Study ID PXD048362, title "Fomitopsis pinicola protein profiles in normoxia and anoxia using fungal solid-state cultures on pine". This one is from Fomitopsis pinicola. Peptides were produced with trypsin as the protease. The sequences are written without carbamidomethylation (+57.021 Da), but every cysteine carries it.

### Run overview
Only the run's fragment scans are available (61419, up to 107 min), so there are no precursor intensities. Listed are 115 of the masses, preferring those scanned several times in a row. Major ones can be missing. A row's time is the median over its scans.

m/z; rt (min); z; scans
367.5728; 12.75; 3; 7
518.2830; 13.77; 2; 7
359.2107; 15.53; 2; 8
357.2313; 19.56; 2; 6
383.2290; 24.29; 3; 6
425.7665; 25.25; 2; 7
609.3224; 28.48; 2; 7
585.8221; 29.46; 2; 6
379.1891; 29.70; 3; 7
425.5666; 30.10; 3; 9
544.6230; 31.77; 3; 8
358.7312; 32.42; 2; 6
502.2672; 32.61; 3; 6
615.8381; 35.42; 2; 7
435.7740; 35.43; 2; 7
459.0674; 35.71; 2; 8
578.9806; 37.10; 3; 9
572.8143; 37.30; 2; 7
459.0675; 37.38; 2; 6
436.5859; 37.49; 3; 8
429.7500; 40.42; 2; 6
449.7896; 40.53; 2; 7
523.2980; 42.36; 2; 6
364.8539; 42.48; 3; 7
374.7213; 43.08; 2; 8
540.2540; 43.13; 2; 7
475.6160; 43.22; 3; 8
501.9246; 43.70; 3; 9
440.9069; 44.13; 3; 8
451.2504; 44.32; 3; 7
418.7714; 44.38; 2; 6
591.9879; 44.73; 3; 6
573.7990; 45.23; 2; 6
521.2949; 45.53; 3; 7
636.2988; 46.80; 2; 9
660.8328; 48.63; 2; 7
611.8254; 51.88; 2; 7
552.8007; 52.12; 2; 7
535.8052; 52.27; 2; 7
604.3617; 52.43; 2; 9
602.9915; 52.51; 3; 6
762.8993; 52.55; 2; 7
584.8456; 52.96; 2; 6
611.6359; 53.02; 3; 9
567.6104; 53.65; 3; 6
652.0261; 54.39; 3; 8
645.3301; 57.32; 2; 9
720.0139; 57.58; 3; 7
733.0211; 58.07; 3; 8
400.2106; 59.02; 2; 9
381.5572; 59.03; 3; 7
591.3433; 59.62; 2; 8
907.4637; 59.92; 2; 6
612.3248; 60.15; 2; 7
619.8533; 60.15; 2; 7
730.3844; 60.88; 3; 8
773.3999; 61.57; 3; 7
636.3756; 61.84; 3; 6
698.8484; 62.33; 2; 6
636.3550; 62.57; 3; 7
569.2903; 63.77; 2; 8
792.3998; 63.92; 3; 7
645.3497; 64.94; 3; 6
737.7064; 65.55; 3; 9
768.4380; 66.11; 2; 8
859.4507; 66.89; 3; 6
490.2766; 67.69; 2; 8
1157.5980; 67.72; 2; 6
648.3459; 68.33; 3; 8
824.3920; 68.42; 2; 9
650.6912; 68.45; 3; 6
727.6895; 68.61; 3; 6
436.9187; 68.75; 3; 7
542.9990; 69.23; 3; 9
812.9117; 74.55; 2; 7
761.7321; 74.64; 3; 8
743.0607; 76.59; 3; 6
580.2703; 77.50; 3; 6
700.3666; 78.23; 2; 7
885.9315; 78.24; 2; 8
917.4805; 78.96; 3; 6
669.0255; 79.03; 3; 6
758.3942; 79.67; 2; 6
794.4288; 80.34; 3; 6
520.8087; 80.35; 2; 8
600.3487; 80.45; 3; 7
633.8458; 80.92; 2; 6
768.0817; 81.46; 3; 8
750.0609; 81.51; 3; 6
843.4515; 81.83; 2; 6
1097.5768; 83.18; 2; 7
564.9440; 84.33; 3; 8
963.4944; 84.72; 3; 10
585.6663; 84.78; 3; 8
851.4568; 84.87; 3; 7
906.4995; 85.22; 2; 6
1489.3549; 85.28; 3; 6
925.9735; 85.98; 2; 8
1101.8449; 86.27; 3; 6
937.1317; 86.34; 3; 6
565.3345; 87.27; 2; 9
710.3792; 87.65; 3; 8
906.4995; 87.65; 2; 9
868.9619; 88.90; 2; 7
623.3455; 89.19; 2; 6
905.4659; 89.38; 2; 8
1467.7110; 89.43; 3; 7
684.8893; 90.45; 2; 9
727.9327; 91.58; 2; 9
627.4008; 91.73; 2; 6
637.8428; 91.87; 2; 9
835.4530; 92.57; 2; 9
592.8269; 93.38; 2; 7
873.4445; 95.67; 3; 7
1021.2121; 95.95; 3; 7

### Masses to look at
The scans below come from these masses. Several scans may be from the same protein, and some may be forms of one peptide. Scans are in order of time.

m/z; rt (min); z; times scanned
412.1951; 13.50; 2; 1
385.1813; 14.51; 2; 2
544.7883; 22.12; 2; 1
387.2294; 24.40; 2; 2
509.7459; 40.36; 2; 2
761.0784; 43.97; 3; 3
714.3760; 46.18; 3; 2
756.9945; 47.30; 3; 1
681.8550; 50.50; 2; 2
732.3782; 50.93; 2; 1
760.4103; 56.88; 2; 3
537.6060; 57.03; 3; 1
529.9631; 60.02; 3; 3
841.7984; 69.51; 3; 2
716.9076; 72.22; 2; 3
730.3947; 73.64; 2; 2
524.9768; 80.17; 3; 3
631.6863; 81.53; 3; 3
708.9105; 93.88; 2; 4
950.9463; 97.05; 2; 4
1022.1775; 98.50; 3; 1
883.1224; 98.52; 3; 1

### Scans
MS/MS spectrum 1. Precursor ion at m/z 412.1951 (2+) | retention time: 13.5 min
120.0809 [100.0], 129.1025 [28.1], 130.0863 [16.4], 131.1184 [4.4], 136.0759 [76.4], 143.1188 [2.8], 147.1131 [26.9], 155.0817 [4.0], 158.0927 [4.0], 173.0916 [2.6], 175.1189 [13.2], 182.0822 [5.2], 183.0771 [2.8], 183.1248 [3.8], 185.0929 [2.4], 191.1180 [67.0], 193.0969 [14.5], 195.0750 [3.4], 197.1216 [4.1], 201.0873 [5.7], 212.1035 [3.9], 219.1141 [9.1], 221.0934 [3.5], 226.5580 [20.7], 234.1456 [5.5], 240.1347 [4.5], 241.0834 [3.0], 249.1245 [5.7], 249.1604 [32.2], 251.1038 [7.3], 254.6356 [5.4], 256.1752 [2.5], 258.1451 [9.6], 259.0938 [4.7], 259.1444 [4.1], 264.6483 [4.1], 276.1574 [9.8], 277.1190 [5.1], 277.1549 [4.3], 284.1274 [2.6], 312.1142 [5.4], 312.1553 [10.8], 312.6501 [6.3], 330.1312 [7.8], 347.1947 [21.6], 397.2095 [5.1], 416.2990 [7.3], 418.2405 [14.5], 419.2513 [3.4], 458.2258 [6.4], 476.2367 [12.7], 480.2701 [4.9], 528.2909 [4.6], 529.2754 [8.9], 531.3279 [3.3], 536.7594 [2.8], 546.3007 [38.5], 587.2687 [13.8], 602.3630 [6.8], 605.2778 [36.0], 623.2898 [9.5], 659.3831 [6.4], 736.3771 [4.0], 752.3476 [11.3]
Peak identities: [(147.11, "y(1) +K"), (276.16, "y(2) +E"), (347.19, "y(3) +A"), (476.24, "y(4) +E"), (605.28, "y(5) +E"), (752.35, "y(6) +F"), (219.11, "b(2) +AF"), (129.10, "y(1)-H2O"), (130.09, "y(1)-NH3"), (258.15, "y(2)-H2O"), (458.23, "y(4)-H2O"), (587.27, "y(5)-H2O"), (191.12, "a(2)"), (173.09, "int. EA-CO"), (183.08, "int. EA-H2O"), (201.09, "int. EA"), (241.08, "int. EE-H2O"), (249.12, "int. FE-CO"), (259.09, "int. EE"), (277.12, "int. FE"), (330.13, "int. EEA"), (120.08, "immonium F")]
Top hit: AFEEAEK (prob. 99%)

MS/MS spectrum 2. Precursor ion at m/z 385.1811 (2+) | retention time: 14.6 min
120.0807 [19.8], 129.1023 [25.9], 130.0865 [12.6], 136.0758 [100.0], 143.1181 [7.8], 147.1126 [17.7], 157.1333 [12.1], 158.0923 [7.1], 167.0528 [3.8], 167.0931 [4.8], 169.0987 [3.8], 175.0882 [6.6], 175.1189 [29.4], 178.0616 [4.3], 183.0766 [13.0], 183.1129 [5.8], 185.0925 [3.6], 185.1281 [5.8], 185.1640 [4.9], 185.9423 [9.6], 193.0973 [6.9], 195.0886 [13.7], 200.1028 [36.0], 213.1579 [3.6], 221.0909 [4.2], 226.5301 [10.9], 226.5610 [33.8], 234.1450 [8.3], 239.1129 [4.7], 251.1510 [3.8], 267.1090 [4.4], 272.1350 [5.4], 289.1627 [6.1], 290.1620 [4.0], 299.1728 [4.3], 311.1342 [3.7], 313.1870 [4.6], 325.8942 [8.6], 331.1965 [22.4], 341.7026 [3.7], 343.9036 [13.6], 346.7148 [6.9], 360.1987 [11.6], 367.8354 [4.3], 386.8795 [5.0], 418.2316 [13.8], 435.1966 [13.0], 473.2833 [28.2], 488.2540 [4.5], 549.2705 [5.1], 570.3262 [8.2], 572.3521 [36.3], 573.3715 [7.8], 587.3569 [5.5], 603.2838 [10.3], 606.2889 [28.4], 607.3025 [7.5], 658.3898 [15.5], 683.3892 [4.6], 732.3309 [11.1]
Peak identities: [(147.11, "y(1) +K"), (234.15, "y(2) +S"), (331.20, "y(3) +P"), (418.23, "y(4) +S"), (549.27, "y(5) +M"), (606.29, "y(6) +G"), (221.09, "b(2) +YG"), (129.10, "y(1)-H2O"), (130.09, "y(1)-NH3"), (313.19, "y(3)-H2O"), (193.10, "a(2)"), (136.08, "immonium Y")]
Top hit: YGMSPSK (prob. 99%)

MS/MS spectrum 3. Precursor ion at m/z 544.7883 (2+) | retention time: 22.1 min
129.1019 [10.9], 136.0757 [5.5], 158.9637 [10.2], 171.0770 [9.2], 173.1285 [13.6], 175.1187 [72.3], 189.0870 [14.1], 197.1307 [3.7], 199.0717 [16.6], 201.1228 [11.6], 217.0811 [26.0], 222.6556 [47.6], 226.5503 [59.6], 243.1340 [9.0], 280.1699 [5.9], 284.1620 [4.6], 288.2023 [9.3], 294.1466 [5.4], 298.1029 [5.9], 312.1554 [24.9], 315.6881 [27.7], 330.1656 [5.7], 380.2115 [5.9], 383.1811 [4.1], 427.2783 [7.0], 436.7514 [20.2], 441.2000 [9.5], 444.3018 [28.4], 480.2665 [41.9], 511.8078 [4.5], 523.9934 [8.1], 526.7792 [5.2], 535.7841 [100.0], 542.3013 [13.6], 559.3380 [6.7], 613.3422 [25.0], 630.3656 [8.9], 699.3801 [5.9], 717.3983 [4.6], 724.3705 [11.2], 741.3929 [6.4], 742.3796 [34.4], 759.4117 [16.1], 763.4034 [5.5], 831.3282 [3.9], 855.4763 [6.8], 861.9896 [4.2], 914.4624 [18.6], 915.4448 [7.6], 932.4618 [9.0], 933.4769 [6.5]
Peak identities: [(175.12, "y(1) +R"), (444.30, "y(3) +IR"), (559.34, "y(4) +D"), (280.17, "y(4)++"), (630.37, "y(5) +A"), (315.69, "y(5)++"), (759.41, "y(6) +E"), (380.21, "y(6)++"), (436.75, "y(7)++ +I"), (480.27, "y(8)++ +S"), (217.08, "b(2) +ES"), (330.17, "b(3) +I"), (914.46, "b(8)"), (427.28, "y(3)-NH3"), (542.30, "y(4)-NH3"), (613.34, "y(5)-NH3"), (741.39, "y(6)-H2O"), (742.38, "y(6)-NH3"), (855.48, "y(7)-NH3"), (199.07, "b(2)-H2O"), (312.16, "b(3)-H2O"), (441.20, "b(4)-H2O"), (189.09, "a(2)"), (535.78, "precursor-H2O++"), (173.13, "int. SI-CO"), (201.12, "int. SI"), (243.13, "int. IE")]
Top hit: ESIEADIRR (prob. 98%)

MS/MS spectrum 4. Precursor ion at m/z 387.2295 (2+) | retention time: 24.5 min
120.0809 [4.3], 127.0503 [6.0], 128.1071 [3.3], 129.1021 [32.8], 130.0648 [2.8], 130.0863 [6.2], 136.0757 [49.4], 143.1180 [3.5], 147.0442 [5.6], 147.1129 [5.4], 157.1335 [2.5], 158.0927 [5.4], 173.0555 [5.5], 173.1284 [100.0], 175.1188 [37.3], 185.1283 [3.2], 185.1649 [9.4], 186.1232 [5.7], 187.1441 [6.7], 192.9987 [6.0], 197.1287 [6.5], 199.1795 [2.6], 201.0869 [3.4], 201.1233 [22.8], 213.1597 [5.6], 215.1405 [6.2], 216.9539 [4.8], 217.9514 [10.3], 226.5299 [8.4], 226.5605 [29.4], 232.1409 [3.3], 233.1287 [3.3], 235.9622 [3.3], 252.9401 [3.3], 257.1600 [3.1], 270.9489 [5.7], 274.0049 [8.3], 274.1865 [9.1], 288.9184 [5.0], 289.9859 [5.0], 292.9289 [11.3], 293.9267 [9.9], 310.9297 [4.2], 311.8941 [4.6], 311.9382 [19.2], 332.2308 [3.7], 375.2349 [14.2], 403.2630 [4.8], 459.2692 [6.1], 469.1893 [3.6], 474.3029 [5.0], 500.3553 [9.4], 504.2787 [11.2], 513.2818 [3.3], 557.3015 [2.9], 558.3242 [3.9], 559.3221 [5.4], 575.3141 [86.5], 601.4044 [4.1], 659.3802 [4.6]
Peak identities: [(175.12, "y(1) +R"), (274.19, "y(2) +V"), (500.36, "y(4) +II"), (601.40, "y(5) +T"), (173.06, "b(2) +GD"), (158.09, "y(1)-NH3"), (257.16, "y(2)-NH3")]
Top hit: GDTIIVR (prob. 30%)

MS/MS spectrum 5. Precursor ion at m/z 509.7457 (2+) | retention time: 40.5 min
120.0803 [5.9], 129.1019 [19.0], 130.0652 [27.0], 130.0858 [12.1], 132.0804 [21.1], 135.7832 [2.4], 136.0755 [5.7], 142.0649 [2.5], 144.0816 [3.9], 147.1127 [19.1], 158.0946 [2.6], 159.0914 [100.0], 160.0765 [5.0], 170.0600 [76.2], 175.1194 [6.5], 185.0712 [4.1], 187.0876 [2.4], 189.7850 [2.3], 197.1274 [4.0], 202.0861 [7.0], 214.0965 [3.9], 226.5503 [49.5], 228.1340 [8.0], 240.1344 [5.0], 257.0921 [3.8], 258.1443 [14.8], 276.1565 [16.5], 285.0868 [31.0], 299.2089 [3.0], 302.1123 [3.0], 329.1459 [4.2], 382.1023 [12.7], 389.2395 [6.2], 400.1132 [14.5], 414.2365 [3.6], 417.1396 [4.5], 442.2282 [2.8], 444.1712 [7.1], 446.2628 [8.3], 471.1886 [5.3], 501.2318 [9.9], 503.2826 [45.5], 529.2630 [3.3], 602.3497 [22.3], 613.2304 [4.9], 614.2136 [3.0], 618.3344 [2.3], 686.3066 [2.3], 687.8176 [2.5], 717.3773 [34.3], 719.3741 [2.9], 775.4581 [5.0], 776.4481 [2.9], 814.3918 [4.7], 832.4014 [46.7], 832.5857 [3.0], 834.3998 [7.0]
Peak identities: [(147.11, "y(1) +K"), (276.16, "y(2) +E"), (389.24, "y(3) +L"), (446.26, "y(4) +G"), (503.28, "y(5) +G"), (602.35, "y(6) +V"), (717.38, "y(7) +D"), (832.40, "y(8) +D"), (302.11, "b(2) +WD"), (417.14, "b(3) +D"), (129.10, "y(1)-H2O"), (130.09, "y(1)-NH3"), (258.14, "y(2)-H2O"), (814.39, "y(8)-H2O"), (501.23, "precursor-NH3++"), (228.13, "int. GGL"), (329.15, "int. DVGG"), (159.09, "immonium W")]
Top hit: WDDVGGLEK (prob. 99%)

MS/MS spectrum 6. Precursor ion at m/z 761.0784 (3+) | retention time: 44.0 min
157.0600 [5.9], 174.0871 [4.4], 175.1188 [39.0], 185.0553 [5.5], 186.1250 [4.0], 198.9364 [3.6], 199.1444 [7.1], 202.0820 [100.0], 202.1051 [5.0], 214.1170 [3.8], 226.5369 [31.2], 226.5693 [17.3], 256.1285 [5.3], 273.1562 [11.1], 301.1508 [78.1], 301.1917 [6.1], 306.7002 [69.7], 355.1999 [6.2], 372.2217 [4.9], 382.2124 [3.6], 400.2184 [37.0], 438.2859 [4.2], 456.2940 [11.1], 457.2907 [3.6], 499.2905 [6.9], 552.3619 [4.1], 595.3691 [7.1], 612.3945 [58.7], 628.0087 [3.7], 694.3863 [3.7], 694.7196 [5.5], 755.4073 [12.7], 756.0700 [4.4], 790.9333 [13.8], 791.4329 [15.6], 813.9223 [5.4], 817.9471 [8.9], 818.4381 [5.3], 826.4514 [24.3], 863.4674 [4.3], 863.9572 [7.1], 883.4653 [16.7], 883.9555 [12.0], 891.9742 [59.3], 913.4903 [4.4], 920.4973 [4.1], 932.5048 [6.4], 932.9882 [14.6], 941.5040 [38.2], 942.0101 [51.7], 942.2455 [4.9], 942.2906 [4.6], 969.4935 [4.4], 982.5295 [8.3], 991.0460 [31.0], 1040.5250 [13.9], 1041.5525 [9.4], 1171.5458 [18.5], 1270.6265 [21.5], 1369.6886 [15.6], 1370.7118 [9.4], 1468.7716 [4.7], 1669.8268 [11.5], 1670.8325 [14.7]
Peak identities: [(175.12, "y(1) +R"), (612.39, "y(5)"), (306.70, "y(5)++"), (755.41, "y(13)++"), (790.93, "y(14)++ +A"), (826.45, "y(15)++ +A"), (891.97, "y(16)++ +M"), (941.50, "y(17)++ +V"), (991.05, "y(18)++ +V"), (202.08, "b(2) +SN"), (301.15, "b(3) +V"), (400.22, "b(4) +V"), (499.29, "b(5) +V"), (1669.83, "b(16)"), (883.96, "b(17)++ +P"), (595.37, "y(5)-NH3"), (817.95, "y(15)-NH3++"), (883.47, "y(16)-NH3++"), (932.50, "y(17)-H2O++"), (932.99, "y(17)-NH3++"), (982.53, "y(18)-NH3++"), (185.06, "b(2)-NH3"), (382.21, "b(4)-H2O"), (969.49, "b(10)-H2O"), (174.09, "a(2)"), (273.16, "a(3)"), (372.22, "a(4)"), (186.13, "int. NV-CO"), (199.14, "int. VV"), (214.12, "int. NV"), (791.43, "y(14)++ iso1"), (942.01, "y(17)++ iso1"), (1670.83, "b(16) iso1")]
Top hit: SNVVVMAATNRPNSIDPALRR (prob. 99%)

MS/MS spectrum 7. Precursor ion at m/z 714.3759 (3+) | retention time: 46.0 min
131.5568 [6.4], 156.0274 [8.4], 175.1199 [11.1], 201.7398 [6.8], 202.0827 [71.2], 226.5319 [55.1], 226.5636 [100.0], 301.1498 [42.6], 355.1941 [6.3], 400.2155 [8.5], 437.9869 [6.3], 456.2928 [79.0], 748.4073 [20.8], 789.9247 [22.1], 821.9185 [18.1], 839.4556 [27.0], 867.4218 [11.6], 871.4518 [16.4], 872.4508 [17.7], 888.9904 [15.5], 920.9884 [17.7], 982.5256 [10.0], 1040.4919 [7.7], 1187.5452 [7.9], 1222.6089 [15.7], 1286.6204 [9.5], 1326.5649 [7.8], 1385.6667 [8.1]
Against scan 6, the neutral mass is about 140.11 Da lighter. Recurring here: that scan's b(2), b(3), b(4) and y(1). Shifted by that mass, divided by the ion's charge: scan 6's y(16)++ to 821.92 (y(15)++ here), y(17)++ to 871.45 (y(16)++ here), y(18)++ to 920.99 (y(17)++ here).
Peak identities: [(175.12, "y(1) +R"), (456.29, "y(4) +PAL"), (982.53, "y(9)"), (748.41, "y(14)++"), (821.92, "y(15)++ +M(ox)"), (871.45, "y(16)++ +V"), (920.99, "y(17)++ +V"), (202.08, "b(2) +SN"), (301.15, "b(3) +V"), (400.22, "b(4) +V"), (789.92, "y(15)-CH4SO++"), (839.46, "y(16)-CH4SO++"), (888.99, "y(17)-CH4SO++")]
Top hit: SNVVVM(ox)AATNRPNSIDPALR (prob. 90%)

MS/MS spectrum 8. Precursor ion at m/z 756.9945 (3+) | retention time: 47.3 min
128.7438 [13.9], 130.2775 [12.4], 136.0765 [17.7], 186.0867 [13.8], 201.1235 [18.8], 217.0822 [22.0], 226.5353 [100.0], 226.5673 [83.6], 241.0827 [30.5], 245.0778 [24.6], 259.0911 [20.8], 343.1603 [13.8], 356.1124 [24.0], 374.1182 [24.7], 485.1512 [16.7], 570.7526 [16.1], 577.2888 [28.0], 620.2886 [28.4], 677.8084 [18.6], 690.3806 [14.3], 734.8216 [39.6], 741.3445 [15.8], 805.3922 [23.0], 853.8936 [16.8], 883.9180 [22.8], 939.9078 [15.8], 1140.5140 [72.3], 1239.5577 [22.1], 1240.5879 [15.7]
Peak identities: [(577.29, "y(5)"), (690.38, "y(6) +I"), (805.39, "y(7) +D"), (1140.51, "y(10) +GYD"), (570.75, "y(10)++"), (1239.56, "y(11) +V"), (620.29, "y(11)++"), (677.81, "y(12)++ +D"), (734.82, "y(13)++ +N"), (883.92, "y(16)++ +ANL"), (245.08, "b(2) +ED"), (374.12, "b(3) +E"), (939.91, "y(17)-NH3++"), (356.11, "b(3)-H2O"), (485.15, "b(4)-H2O"), (217.08, "a(2)"), (186.09, "int. AN"), (241.08, "int. EE-H2O"), (259.09, "int. EE"), (343.16, "int. LND"), (136.08, "immonium Y")]
Top hit: EDEEANLNDVGYDDIGGCRK (prob. 99%)

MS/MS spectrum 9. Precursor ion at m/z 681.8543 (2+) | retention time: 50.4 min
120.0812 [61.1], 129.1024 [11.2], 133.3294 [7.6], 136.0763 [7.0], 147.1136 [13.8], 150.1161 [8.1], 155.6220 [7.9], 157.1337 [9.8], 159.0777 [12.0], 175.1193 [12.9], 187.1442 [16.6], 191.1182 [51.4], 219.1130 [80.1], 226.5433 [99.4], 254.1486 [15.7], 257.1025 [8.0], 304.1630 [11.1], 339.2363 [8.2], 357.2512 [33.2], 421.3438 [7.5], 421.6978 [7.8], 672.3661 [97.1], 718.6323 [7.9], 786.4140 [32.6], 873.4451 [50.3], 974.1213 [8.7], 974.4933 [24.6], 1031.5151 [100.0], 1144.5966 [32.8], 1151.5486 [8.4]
Peak identities: [(304.16, "y(2) +RE"), (672.37, "y(6)"), (786.41, "y(7) +N"), (873.45, "y(8) +S"), (974.49, "y(9) +T"), (1031.52, "y(10) +G"), (1144.60, "y(11) +L"), (219.11, "b(2) +FA"), (191.12, "a(2)"), (159.08, "int. GT"), (120.08, "immonium F")]
Top hit: FALGTSNPSALRE (prob. 99%)

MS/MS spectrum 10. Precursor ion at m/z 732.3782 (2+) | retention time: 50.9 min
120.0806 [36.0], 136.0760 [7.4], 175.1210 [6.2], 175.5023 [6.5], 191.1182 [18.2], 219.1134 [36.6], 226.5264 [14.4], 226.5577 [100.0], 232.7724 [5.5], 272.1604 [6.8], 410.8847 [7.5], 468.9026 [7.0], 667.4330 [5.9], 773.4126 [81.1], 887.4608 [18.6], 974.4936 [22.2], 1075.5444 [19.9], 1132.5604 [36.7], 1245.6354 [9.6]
Relative to scan 9, the neutral mass is about 101.05 Da heavier. The peaks in common include that scan's b(2). Shifted by that mass: that scan's y(6) to 773.41 (y(7) here), y(7) to 887.46 (y(8) here), y(8) to 974.49 (y(9) here), y(9) to 1075.54 (y(10) here), y(10) to 1132.56 (y(11) here).
Peak identities: [(773.41, "y(7)"), (887.46, "y(8) +N"), (974.49, "y(9) +S"), (1075.54, "y(10) +T"), (1132.56, "y(11) +G"), (1245.64, "y(12) +L"), (219.11, "b(2) +FA"), (191.12, "a(2)"), (272.16, "int. LGT"), (120.08, "immonium F")]
Top hit: FALGTSNPSALRET (prob. 90%)

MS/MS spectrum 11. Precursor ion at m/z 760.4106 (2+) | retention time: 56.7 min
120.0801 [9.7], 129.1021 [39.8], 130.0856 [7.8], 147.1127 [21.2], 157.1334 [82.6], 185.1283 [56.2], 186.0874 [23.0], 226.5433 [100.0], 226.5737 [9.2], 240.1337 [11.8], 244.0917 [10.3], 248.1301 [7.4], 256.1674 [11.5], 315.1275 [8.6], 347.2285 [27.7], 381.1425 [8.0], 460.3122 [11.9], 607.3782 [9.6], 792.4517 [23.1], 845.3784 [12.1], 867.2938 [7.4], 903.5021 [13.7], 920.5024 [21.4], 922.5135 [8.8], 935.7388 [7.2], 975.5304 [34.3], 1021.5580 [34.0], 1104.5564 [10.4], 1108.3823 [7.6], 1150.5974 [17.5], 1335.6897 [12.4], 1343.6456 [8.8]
Peak identities: [(147.11, "y(1) +K"), (347.23, "y(3) +SI"), (460.31, "y(4) +I"), (607.38, "y(5) +F"), (792.45, "y(7) +AN"), (920.50, "y(8) +Q"), (1021.56, "y(9) +T"), (1150.60, "y(10) +E"), (1335.69, "y(12) +AN"), (185.13, "b(2) +AI"), (256.17, "b(3) +A"), (129.10, "y(1)-H2O"), (130.09, "y(1)-NH3"), (903.50, "y(8)-NH3"), (157.13, "a(2)"), (186.09, "int. AN"), (244.09, "int. NE"), (315.13, "int. ANE"), (120.08, "immonium F")]
Top hit: AIANETQANFISIK (prob. 99%)

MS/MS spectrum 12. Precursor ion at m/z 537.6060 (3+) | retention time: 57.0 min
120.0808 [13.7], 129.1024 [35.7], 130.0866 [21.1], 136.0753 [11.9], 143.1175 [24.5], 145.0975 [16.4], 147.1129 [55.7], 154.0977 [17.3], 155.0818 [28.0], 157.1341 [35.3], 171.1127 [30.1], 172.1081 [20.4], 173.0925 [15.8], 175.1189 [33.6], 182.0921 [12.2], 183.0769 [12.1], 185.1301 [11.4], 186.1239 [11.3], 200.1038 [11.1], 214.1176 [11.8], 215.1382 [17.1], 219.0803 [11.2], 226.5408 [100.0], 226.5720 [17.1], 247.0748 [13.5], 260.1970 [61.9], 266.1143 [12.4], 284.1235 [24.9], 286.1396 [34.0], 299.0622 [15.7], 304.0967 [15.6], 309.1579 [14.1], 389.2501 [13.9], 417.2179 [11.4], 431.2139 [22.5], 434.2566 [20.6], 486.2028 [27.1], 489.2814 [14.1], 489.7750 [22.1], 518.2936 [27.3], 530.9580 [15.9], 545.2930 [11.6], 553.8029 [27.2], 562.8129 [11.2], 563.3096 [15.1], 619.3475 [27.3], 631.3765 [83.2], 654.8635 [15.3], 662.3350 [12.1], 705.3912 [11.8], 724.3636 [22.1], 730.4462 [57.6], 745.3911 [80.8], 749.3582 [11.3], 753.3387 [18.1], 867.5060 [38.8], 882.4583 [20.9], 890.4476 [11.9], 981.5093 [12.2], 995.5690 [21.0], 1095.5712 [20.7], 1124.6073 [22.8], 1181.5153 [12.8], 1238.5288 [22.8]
Peak identities: [(147.11, "y(1) +K"), (260.20, "y(2) +I"), (745.39, "y(6)"), (882.46, "y(7) +H"), (981.51, "y(8) +V"), (1095.57, "y(9) +N"), (749.36, "y(13)++"), (171.11, "b(2) +LG"), (286.14, "b(3) +D"), (129.10, "y(1)-H2O"), (130.09, "y(1)-NH3"), (143.12, "a(2)"), (304.10, "int. GDM"), (486.20, "int. PCLD")]
Top hit: LGDMVNVHPCLDIK (prob. 99%)
Apparently also in the isolation window: QATAIEQHVLETLR, charge 3, m/z 536.96; its peaks: y(1) 175.12, b(2) 200.10, y(3) 389.25, y(4) 518.29, y(5) 631.38, y(6) 730.45, y(7) 867.51, y(8) 995.57, y(9) 1124.61

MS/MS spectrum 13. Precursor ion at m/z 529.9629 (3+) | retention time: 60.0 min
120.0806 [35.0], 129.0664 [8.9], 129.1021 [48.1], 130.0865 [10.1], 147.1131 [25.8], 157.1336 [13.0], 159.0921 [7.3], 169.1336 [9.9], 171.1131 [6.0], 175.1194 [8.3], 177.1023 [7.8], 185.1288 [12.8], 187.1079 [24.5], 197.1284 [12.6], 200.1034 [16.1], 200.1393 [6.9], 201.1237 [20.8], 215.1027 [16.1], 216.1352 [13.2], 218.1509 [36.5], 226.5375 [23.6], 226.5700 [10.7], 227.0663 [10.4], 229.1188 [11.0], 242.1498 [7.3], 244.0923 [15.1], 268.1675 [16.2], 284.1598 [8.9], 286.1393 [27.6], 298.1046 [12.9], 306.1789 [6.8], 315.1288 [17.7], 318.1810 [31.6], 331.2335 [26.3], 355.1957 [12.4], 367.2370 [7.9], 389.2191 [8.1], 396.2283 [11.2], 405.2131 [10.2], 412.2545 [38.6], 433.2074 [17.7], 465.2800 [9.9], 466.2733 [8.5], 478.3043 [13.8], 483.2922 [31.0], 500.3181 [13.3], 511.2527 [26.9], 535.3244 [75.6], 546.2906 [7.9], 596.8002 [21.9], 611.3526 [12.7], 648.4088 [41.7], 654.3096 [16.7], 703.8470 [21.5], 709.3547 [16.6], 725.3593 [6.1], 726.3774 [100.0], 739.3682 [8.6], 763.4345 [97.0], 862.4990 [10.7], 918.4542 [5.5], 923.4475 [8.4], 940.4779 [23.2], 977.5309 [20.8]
Peak identities: [(147.11, "y(1) +K"), (218.15, "y(2) +A"), (331.23, "y(3) +L"), (478.30, "y(4) +F"), (535.32, "y(5) +G"), (268.17, "y(5)++"), (648.41, "y(6) +L"), (763.43, "y(7) +D"), (862.50, "y(8) +V"), (977.53, "y(9) +D"), (216.14, "b(2) +KS"), (412.25, "b(4) +PV"), (483.29, "b(5) +A"), (242.15, "b(5)++"), (611.35, "b(6) +Q"), (306.18, "b(6)++"), (726.38, "b(7) +D"), (940.48, "b(9) +VD"), (129.10, "y(1)-H2O"), (130.09, "y(1)-NH3"), (200.14, "y(2)-H2O"), (201.12, "y(2)-NH3"), (465.28, "b(5)-H2O"), (709.35, "b(7)-NH3"), (923.45, "b(9)-NH3"), (157.13, "int. LA-CO"), (169.13, "int. PV-CO"), (171.11, "int. VA"), (185.13, "int. LA"), (187.11, "int. DV-CO"), (197.13, "int. PV"), (200.10, "int. AQ"), (215.10, "int. DV"), (229.12, "int. DL"), (244.09, "int. QD"), (284.16, "int. SPV"), (286.14, "int. DLG"), (315.13, "int. AQD"), (318.18, "int. LGF"), (355.20, "int. SPVA"), (389.22, "int. GFLA"), (433.21, "int. DLGF"), (511.25, "int. PVAQD"), (120.08, "immonium F")]
Top hit: KSPVAQDVDLGFLAK (prob. 99%)

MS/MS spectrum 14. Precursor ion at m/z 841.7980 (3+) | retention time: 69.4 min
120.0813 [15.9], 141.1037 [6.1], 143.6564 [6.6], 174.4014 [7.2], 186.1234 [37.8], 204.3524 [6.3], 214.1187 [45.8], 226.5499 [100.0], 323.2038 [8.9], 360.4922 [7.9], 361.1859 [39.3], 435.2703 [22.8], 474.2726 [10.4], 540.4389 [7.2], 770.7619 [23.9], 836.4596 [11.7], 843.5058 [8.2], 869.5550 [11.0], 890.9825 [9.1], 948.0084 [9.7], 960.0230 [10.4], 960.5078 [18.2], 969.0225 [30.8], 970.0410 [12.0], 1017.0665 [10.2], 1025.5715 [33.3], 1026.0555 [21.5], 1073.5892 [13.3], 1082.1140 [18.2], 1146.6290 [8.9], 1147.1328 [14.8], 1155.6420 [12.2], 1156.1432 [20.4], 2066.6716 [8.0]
Peak identities: [(435.27, "y(8)++"), (969.02, "y(18)++"), (1025.57, "y(19)++ +I"), (1082.11, "y(20)++ +I"), (1155.64, "y(21)++ +F"), (770.76, "y(21)+++"), (214.12, "b(2) +NV"), (361.19, "b(3) +F"), (474.27, "b(4) +I"), (1146.63, "b(21)++"), (960.02, "y(18)-H2O++"), (960.51, "y(18)-NH3++"), (1073.59, "y(20)-NH3++"), (1147.13, "y(21)-NH3++"), (186.12, "a(2)"), (120.08, "immonium F"), (1156.14, "y(21)++ iso1")]
Top hit: NVFIIGATNRPDQIDSALLRPGR (prob. 90%)

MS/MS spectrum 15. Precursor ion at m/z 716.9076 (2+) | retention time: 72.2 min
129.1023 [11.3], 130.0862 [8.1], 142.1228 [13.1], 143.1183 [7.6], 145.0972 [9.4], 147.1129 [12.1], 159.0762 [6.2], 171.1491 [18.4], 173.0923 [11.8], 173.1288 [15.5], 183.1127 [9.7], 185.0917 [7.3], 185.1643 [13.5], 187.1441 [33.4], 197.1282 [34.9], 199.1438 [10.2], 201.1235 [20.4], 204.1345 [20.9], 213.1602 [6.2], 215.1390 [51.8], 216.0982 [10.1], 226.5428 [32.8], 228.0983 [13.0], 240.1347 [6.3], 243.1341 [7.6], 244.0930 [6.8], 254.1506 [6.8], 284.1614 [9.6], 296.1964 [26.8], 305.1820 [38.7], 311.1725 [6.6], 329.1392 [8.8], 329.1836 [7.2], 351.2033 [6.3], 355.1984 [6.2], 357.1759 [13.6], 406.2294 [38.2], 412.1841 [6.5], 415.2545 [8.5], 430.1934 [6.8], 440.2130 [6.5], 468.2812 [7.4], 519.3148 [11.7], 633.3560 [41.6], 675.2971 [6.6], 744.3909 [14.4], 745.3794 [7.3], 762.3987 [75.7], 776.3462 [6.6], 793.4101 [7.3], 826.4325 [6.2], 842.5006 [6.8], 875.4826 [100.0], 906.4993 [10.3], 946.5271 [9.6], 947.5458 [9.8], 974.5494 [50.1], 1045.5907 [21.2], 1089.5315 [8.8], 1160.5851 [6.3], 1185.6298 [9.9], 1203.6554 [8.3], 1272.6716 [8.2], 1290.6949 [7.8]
Peak identities: [(147.11, "y(1) +K"), (793.41, "y(7)"), (906.50, "y(8) +L"), (199.14, "b(2) +VV"), (129.10, "y(1)-H2O"), (130.09, "y(1)-NH3"), (842.50, "y(8)-CH4SO"), (171.15, "a(2)")]
Top hit: VVSQLLTLM(ox)DGLK (prob. 90%)

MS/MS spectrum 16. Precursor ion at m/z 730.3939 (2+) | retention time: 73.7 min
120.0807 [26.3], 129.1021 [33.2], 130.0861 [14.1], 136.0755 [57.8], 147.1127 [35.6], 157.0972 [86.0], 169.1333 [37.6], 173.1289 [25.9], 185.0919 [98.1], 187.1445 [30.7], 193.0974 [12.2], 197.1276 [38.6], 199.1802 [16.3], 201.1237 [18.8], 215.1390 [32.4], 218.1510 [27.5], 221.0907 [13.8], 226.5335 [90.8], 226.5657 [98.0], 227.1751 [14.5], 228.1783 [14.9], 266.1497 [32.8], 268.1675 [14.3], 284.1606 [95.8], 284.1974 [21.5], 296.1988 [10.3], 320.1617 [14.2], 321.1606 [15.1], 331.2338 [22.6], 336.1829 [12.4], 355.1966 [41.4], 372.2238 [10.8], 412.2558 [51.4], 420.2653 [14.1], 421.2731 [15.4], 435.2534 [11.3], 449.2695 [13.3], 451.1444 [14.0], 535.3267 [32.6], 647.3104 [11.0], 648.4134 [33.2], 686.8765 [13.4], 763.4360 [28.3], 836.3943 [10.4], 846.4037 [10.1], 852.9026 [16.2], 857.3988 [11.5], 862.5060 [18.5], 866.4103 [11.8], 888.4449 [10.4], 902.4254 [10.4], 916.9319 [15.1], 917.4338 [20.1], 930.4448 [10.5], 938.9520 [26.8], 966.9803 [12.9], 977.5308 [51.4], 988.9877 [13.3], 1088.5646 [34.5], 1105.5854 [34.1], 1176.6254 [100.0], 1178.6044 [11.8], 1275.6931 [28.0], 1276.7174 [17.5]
Relative to scan 13, the neutral mass is about 128.09 Da lighter. Shared peaks include scan 13's y(1), y(2), y(3), y(5), y(6), y(7), y(8) and y(9). Shifted by that mass: scan 13's b(4) to 284.16 (b(3) here), b(5) to 355.20 (b(4) here).
Peak identities: [(147.11, "y(1) +K"), (218.15, "y(2) +A"), (331.23, "y(3) +L"), (535.33, "y(5) +GF"), (648.41, "y(6) +L"), (763.44, "y(7) +D"), (862.51, "y(8) +V"), (977.53, "y(9) +D"), (1105.59, "y(10) +Q"), (1176.63, "y(11) +A"), (1275.69, "y(12) +V"), (686.88, "y(13)++ +P"), (185.09, "b(2) +SP"), (284.16, "b(3) +V"), (355.20, "b(4) +A"), (129.10, "y(1)-H2O"), (130.09, "y(1)-NH3"), (201.12, "y(2)-NH3"), (1088.56, "y(10)-NH3"), (266.15, "b(3)-H2O"), (157.10, "a(2)"), (169.13, "int. PV-CO"), (197.13, "int. PV"), (268.17, "int. PVA"), (120.08, "immonium F")]
Top hit: SPVAQDVDLGFLAK (prob. 99%)

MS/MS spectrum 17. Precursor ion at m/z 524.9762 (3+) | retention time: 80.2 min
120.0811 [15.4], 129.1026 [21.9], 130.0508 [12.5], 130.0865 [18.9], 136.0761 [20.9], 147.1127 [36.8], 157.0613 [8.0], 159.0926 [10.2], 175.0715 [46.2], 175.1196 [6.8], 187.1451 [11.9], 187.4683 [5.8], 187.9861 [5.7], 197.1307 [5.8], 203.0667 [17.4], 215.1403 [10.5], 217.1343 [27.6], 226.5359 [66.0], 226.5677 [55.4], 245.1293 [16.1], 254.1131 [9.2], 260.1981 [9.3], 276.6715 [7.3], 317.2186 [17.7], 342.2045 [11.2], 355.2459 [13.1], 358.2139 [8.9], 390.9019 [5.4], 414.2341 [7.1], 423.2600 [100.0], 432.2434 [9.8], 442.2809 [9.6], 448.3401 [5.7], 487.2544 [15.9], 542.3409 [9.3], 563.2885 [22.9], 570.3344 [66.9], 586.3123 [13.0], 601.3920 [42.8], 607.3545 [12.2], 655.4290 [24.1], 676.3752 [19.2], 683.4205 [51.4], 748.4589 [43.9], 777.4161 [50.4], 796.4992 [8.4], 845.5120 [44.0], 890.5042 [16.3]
Peak identities: [(147.11, "y(1) +K"), (260.20, "y(2) +L"), (317.22, "y(3) +G"), (432.24, "y(4) +D"), (563.29, "y(5) +M"), (676.38, "y(6) +L"), (777.42, "y(7) +T"), (890.50, "y(8) +L"), (355.25, "b(3) +RVV"), (442.28, "b(4) +S"), (570.33, "b(5) +Q"), (683.42, "b(6) +L"), (796.50, "b(7) +L"), (129.10, "y(1)-H2O"), (130.09, "y(1)-NH3"), (414.23, "y(4)-H2O"), (120.08, "b(2)-NH3++"), (276.67, "b(5)-H2O++"), (542.34, "a(5)"), (655.43, "a(6)")]
Top hit: RVVSQLLTLMDGLK (prob. 99%)

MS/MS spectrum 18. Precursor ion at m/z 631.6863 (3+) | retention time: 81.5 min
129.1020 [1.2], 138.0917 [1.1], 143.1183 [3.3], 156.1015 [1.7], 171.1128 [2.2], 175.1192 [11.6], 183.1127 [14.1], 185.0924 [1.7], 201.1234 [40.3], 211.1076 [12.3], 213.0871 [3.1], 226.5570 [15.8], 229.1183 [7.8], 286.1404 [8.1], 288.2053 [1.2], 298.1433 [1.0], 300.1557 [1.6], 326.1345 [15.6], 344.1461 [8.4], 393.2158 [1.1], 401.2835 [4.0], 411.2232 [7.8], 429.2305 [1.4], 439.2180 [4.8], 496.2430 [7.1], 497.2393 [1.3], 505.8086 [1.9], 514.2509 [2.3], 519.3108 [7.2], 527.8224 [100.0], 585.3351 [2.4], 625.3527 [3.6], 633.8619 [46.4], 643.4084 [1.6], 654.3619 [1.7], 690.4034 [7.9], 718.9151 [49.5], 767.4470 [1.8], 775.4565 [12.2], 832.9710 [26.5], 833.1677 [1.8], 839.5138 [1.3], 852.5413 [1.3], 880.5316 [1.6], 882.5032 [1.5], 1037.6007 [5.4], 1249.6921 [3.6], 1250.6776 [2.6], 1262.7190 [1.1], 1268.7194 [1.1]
Peak identities: [(175.12, "y(1) +R"), (288.21, "y(2) +L"), (401.28, "y(3) +I"), (643.41, "y(5) +LE"), (527.82, "y(9)++"), (585.34, "y(10)++ +D"), (633.86, "y(11)++ +P"), (690.40, "y(12)++ +I"), (718.92, "y(13)++ +G"), (775.46, "y(14)++ +I"), (832.97, "y(15)++ +D"), (882.50, "y(16)++ +V"), (229.12, "b(2) +EV"), (344.15, "b(3) +D"), (514.25, "b(5) +IG"), (839.51, "y(7)-NH3"), (1037.60, "y(9)-NH3"), (519.31, "y(9)-NH3++"), (1249.69, "y(11)-NH3"), (625.35, "y(11)-NH3++"), (211.11, "b(2)-H2O"), (326.13, "b(3)-H2O"), (439.22, "b(4)-H2O"), (496.24, "b(5)-H2O"), (201.12, "a(2)"), (143.12, "int. IG-CO"), (171.11, "int. IG"), (185.09, "int. PD-CO"), (213.09, "int. PD"), (286.14, "int. DIG"), (654.36, "int. PTGRLE")]
Top hit: EVDIGIPDPTGRLEILR (prob. 99%)

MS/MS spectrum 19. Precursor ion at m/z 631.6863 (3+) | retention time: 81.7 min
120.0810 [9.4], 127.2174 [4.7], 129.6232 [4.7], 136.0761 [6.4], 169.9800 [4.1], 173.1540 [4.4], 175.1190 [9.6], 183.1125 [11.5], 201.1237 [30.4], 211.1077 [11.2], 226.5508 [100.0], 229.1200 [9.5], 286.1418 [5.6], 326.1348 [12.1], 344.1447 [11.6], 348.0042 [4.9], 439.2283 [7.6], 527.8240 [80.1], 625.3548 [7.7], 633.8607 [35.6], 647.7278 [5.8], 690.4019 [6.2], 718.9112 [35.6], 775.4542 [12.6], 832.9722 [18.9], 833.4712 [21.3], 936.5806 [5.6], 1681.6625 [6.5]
Same precursor as scan 18 and at about the same time. Recurring here: scan 18's b(3), y(1), y(9)++, y(11)++, y(12)++, y(13)++, y(14)++ and y(15)++.
Peak identities: [(175.12, "y(1) +R"), (527.82, "y(9)++"), (633.86, "y(11)++ +PD"), (690.40, "y(12)++ +I"), (718.91, "y(13)++ +G"), (775.45, "y(14)++ +I"), (832.97, "y(15)++ +D"), (229.12, "b(2) +EV"), (344.14, "b(3) +D"), (625.35, "y(11)-NH3++"), (211.11, "b(2)-H2O"), (326.13, "b(3)-H2O"), (201.12, "a(2)"), (286.14, "int. DIG"), (833.47, "y(15)++ iso1")]
Top hit: EVDIGIPDPTGRLEILR (prob. 90%)

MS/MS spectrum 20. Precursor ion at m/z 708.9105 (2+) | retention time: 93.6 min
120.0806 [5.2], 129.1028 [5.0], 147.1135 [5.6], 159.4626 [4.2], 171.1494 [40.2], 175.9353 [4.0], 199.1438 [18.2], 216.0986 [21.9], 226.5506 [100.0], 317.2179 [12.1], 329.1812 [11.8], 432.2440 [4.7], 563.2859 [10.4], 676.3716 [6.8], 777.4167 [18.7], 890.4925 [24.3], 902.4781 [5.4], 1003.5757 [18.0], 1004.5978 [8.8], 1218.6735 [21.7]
Compared with scan 15, this peptide measures about 15.99 Da lighter. Shared peaks include scan 15's b(2) and y(1). Shifted by that mass: that scan's y(7) to 777.42, y(8) to 890.49.
Peak identities: [(147.11, "y(1) +K"), (317.22, "y(3) +GL"), (432.24, "y(4) +D"), (563.29, "y(5) +M"), (676.37, "y(6) +L"), (777.42, "y(7) +T"), (890.49, "y(8) +L"), (1003.58, "y(9) +L"), (1218.67, "y(11) +SQ"), (199.14, "b(2) +VV"), (129.10, "y(1)-H2O"), (171.15, "a(2)"), (216.10, "int. SQ"), (329.18, "int. SQL")]
Top hit: VVSQLLTLMDGLK (prob. 99%)

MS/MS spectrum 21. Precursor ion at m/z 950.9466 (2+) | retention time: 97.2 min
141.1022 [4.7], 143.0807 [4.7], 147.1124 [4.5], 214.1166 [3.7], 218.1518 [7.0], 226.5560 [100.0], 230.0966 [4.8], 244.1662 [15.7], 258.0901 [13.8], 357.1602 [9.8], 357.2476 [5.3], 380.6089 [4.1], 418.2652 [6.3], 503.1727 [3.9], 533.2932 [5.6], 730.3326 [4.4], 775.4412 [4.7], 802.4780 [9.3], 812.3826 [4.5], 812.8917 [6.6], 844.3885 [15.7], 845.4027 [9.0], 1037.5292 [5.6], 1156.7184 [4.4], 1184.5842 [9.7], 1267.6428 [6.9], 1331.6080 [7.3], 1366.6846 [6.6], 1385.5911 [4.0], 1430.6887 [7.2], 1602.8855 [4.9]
Peak identities: [(147.11, "y(1) +K"), (218.15, "y(2) +A"), (418.27, "y(4) +SI"), (533.29, "y(5) +D"), (1037.53, "y(9)"), (1184.58, "y(10) +F"), (1331.61, "y(11) +M(ox)"), (1430.69, "y(12) +V"), (844.39, "y(14)++ +PC"), (143.08, "b(2) +AA"), (214.12, "b(3) +A"), (1366.68, "y(12)-CH4SO"), (357.16, "int. PCV")]
Top hit: AAAPCVM(ox)FFDELDSIAK (prob. 99%)

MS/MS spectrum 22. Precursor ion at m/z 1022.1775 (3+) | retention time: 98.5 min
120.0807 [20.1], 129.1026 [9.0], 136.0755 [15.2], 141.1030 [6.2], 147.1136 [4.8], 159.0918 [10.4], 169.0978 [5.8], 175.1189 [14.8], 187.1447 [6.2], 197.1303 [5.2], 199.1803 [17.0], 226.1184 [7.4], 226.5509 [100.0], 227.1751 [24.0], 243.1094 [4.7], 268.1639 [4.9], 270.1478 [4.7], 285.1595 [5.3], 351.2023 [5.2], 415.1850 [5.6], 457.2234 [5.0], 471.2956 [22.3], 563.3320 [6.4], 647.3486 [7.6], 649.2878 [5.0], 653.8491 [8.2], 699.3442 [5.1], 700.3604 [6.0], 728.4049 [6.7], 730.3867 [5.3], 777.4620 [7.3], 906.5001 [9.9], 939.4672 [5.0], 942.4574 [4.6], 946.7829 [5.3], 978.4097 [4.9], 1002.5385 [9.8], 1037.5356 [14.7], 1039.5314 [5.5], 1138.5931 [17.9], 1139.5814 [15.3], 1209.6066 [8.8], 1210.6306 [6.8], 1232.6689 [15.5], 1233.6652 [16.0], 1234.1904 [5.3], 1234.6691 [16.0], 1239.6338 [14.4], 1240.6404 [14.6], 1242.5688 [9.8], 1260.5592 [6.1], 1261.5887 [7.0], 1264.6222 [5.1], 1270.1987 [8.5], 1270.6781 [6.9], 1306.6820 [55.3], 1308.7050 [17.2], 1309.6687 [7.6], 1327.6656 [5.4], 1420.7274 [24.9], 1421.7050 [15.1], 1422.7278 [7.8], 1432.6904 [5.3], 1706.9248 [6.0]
Peak identities: [(175.12, "y(1) +R"), (563.33, "y(4) +QLF"), (777.46, "y(6) +TL"), (906.50, "y(7) +E"), (1037.54, "y(8) +M"), (1138.59, "y(9) +T"), (1306.68, "y(11) +PA"), (653.85, "y(11)++"), (1420.73, "y(12) +N"), (946.78, "y(26)+++"), (227.18, "b(2) +LI"), (1260.56, "b(12)"), (199.18, "a(2)"), (415.19, "int. VDEA"), (120.08, "immonium F")]
Top hit: LIVDEATSDDNSVATLNPATMETLQLFR (prob. 90%)

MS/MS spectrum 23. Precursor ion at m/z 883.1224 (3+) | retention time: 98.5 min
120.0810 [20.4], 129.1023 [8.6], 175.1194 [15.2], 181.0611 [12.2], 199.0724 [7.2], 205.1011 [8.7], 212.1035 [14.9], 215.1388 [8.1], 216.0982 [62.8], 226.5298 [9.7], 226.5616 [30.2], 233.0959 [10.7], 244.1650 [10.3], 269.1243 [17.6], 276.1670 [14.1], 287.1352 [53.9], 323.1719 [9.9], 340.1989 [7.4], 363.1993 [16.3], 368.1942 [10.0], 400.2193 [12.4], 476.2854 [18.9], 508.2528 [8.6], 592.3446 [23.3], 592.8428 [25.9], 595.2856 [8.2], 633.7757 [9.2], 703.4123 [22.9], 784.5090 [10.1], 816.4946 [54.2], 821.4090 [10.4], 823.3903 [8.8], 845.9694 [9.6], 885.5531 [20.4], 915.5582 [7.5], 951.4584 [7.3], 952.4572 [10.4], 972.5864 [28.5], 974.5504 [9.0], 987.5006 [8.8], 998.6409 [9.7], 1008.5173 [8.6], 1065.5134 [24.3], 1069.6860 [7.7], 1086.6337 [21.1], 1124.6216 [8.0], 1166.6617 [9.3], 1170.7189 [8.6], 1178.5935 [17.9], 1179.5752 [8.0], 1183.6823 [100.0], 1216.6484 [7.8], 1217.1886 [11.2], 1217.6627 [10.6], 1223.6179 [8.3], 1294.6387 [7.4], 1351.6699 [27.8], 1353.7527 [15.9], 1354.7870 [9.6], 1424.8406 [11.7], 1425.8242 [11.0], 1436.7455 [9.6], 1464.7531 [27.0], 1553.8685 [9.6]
Peak identities: [(244.17, "y(2) +PK"), (987.50, "y(9)"), (129.10, "y(1)-H2O"), (120.08, "immonium F")]
Top hit: AFEEAEKNSPAIIFIDEIDSIAPK (prob. 60%)
Apparently also in the isolation window: SQALMAELLHEAGLPNGVLNIISTR, charge 3, m/z 883.15; its peaks: y(1) 175.12, b(2) 216.10, y(2) 276.17, b(3) 287.14, y(3) 363.20, b(4) 400.22, y(4) 476.29, y(6) 703.41, y(7) 816.49, y(8) 915.56, y(9) 972.59, y(10) 1086.63, y(11) 1183.68, b(12) 1294.64, b(13) 1351.67, b(14) 1464.75, y(15) 1553.87

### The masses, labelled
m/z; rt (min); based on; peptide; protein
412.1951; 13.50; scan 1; AFEEAEK; AAA ATPase (S8FSC3)
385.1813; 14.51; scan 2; YGMSPSK; AAA ATPase (S8FSC3)
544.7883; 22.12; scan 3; ESIEADIRR; AAA ATPase (S8FSC3)
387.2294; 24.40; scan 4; GDTIIVR (only a guess); AAA ATPase (S8FSC3), if the peptide is right
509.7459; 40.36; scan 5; WDDVGGLEK; AAA ATPase (S8FSC3)
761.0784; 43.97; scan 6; SNVVVMAATNRPNSIDPALRR; AAA ATPase (S8FSC3)
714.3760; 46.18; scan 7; SNVVVM(ox)AATNRPNSIDPALR; AAA ATPase (S8FSC3)
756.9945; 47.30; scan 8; EDEEANLNDVGYDDIGGCRK; AAA ATPase (S8FSC3)
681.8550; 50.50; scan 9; FALGTSNPSALRE; AAA ATPase (S8FSC3)
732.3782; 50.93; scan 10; FALGTSNPSALRET; AAA ATPase (S8FSC3)
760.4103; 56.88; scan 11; AIANETQANFISIK; AAA ATPase (S8FSC3)
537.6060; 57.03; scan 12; LGDMVNVHPCLDIK; AAA ATPase (S8FSC3)
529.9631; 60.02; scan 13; KSPVAQDVDLGFLAK; AAA ATPase (S8FSC3)
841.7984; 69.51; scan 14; NVFIIGATNRPDQIDSALLRPGR; AAA ATPase (S8FSC3)
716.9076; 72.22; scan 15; VVSQLLTLM(ox)DGLK; AAA ATPase (S8FSC3)
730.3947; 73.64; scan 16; SPVAQDVDLGFLAK; AAA ATPase (S8FSC3)
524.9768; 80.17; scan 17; RVVSQLLTLMDGLK; AAA ATPase (S8FSC3)
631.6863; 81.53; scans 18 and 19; EVDIGIPDPTGRLEILR; AAA ATPase (S8FSC3)
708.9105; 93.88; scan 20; VVSQLLTLMDGLK; AAA ATPase (S8FSC3)
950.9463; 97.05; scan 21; AAAPCVM(ox)FFDELDSIAK; AAA ATPase (S8FSC3)
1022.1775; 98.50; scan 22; LIVDEATSDDNSVATLNPATMETLQLFR; AAA ATPase (S8FSC3)
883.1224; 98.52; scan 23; AFEEAEKNSPAIIFIDEIDSIAPK (uncertain); AAA ATPase (S8FSC3), if the peptide is right

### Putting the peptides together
- Scans 1, 2, 3, 5, 6, 7, 8, 9, 10, 11, 12, 13, 14, 15, 16, 17, 18, 19, 20, 21 and 22: 19 peptides of AAA ATPase (FOMPIDRAFT_1023434, S8FSC3, Fomitopsis schrenkii). These scans cover residues 36-63, 106-119, 202-221, 299-305, 333-346, 349-369, 376-392, 464-477, 486-494, 516-522, 540-553, 578-594, 626-648, 673-687 and 711-719 of its 823 residues. Scans 4 and 23 may belong here too.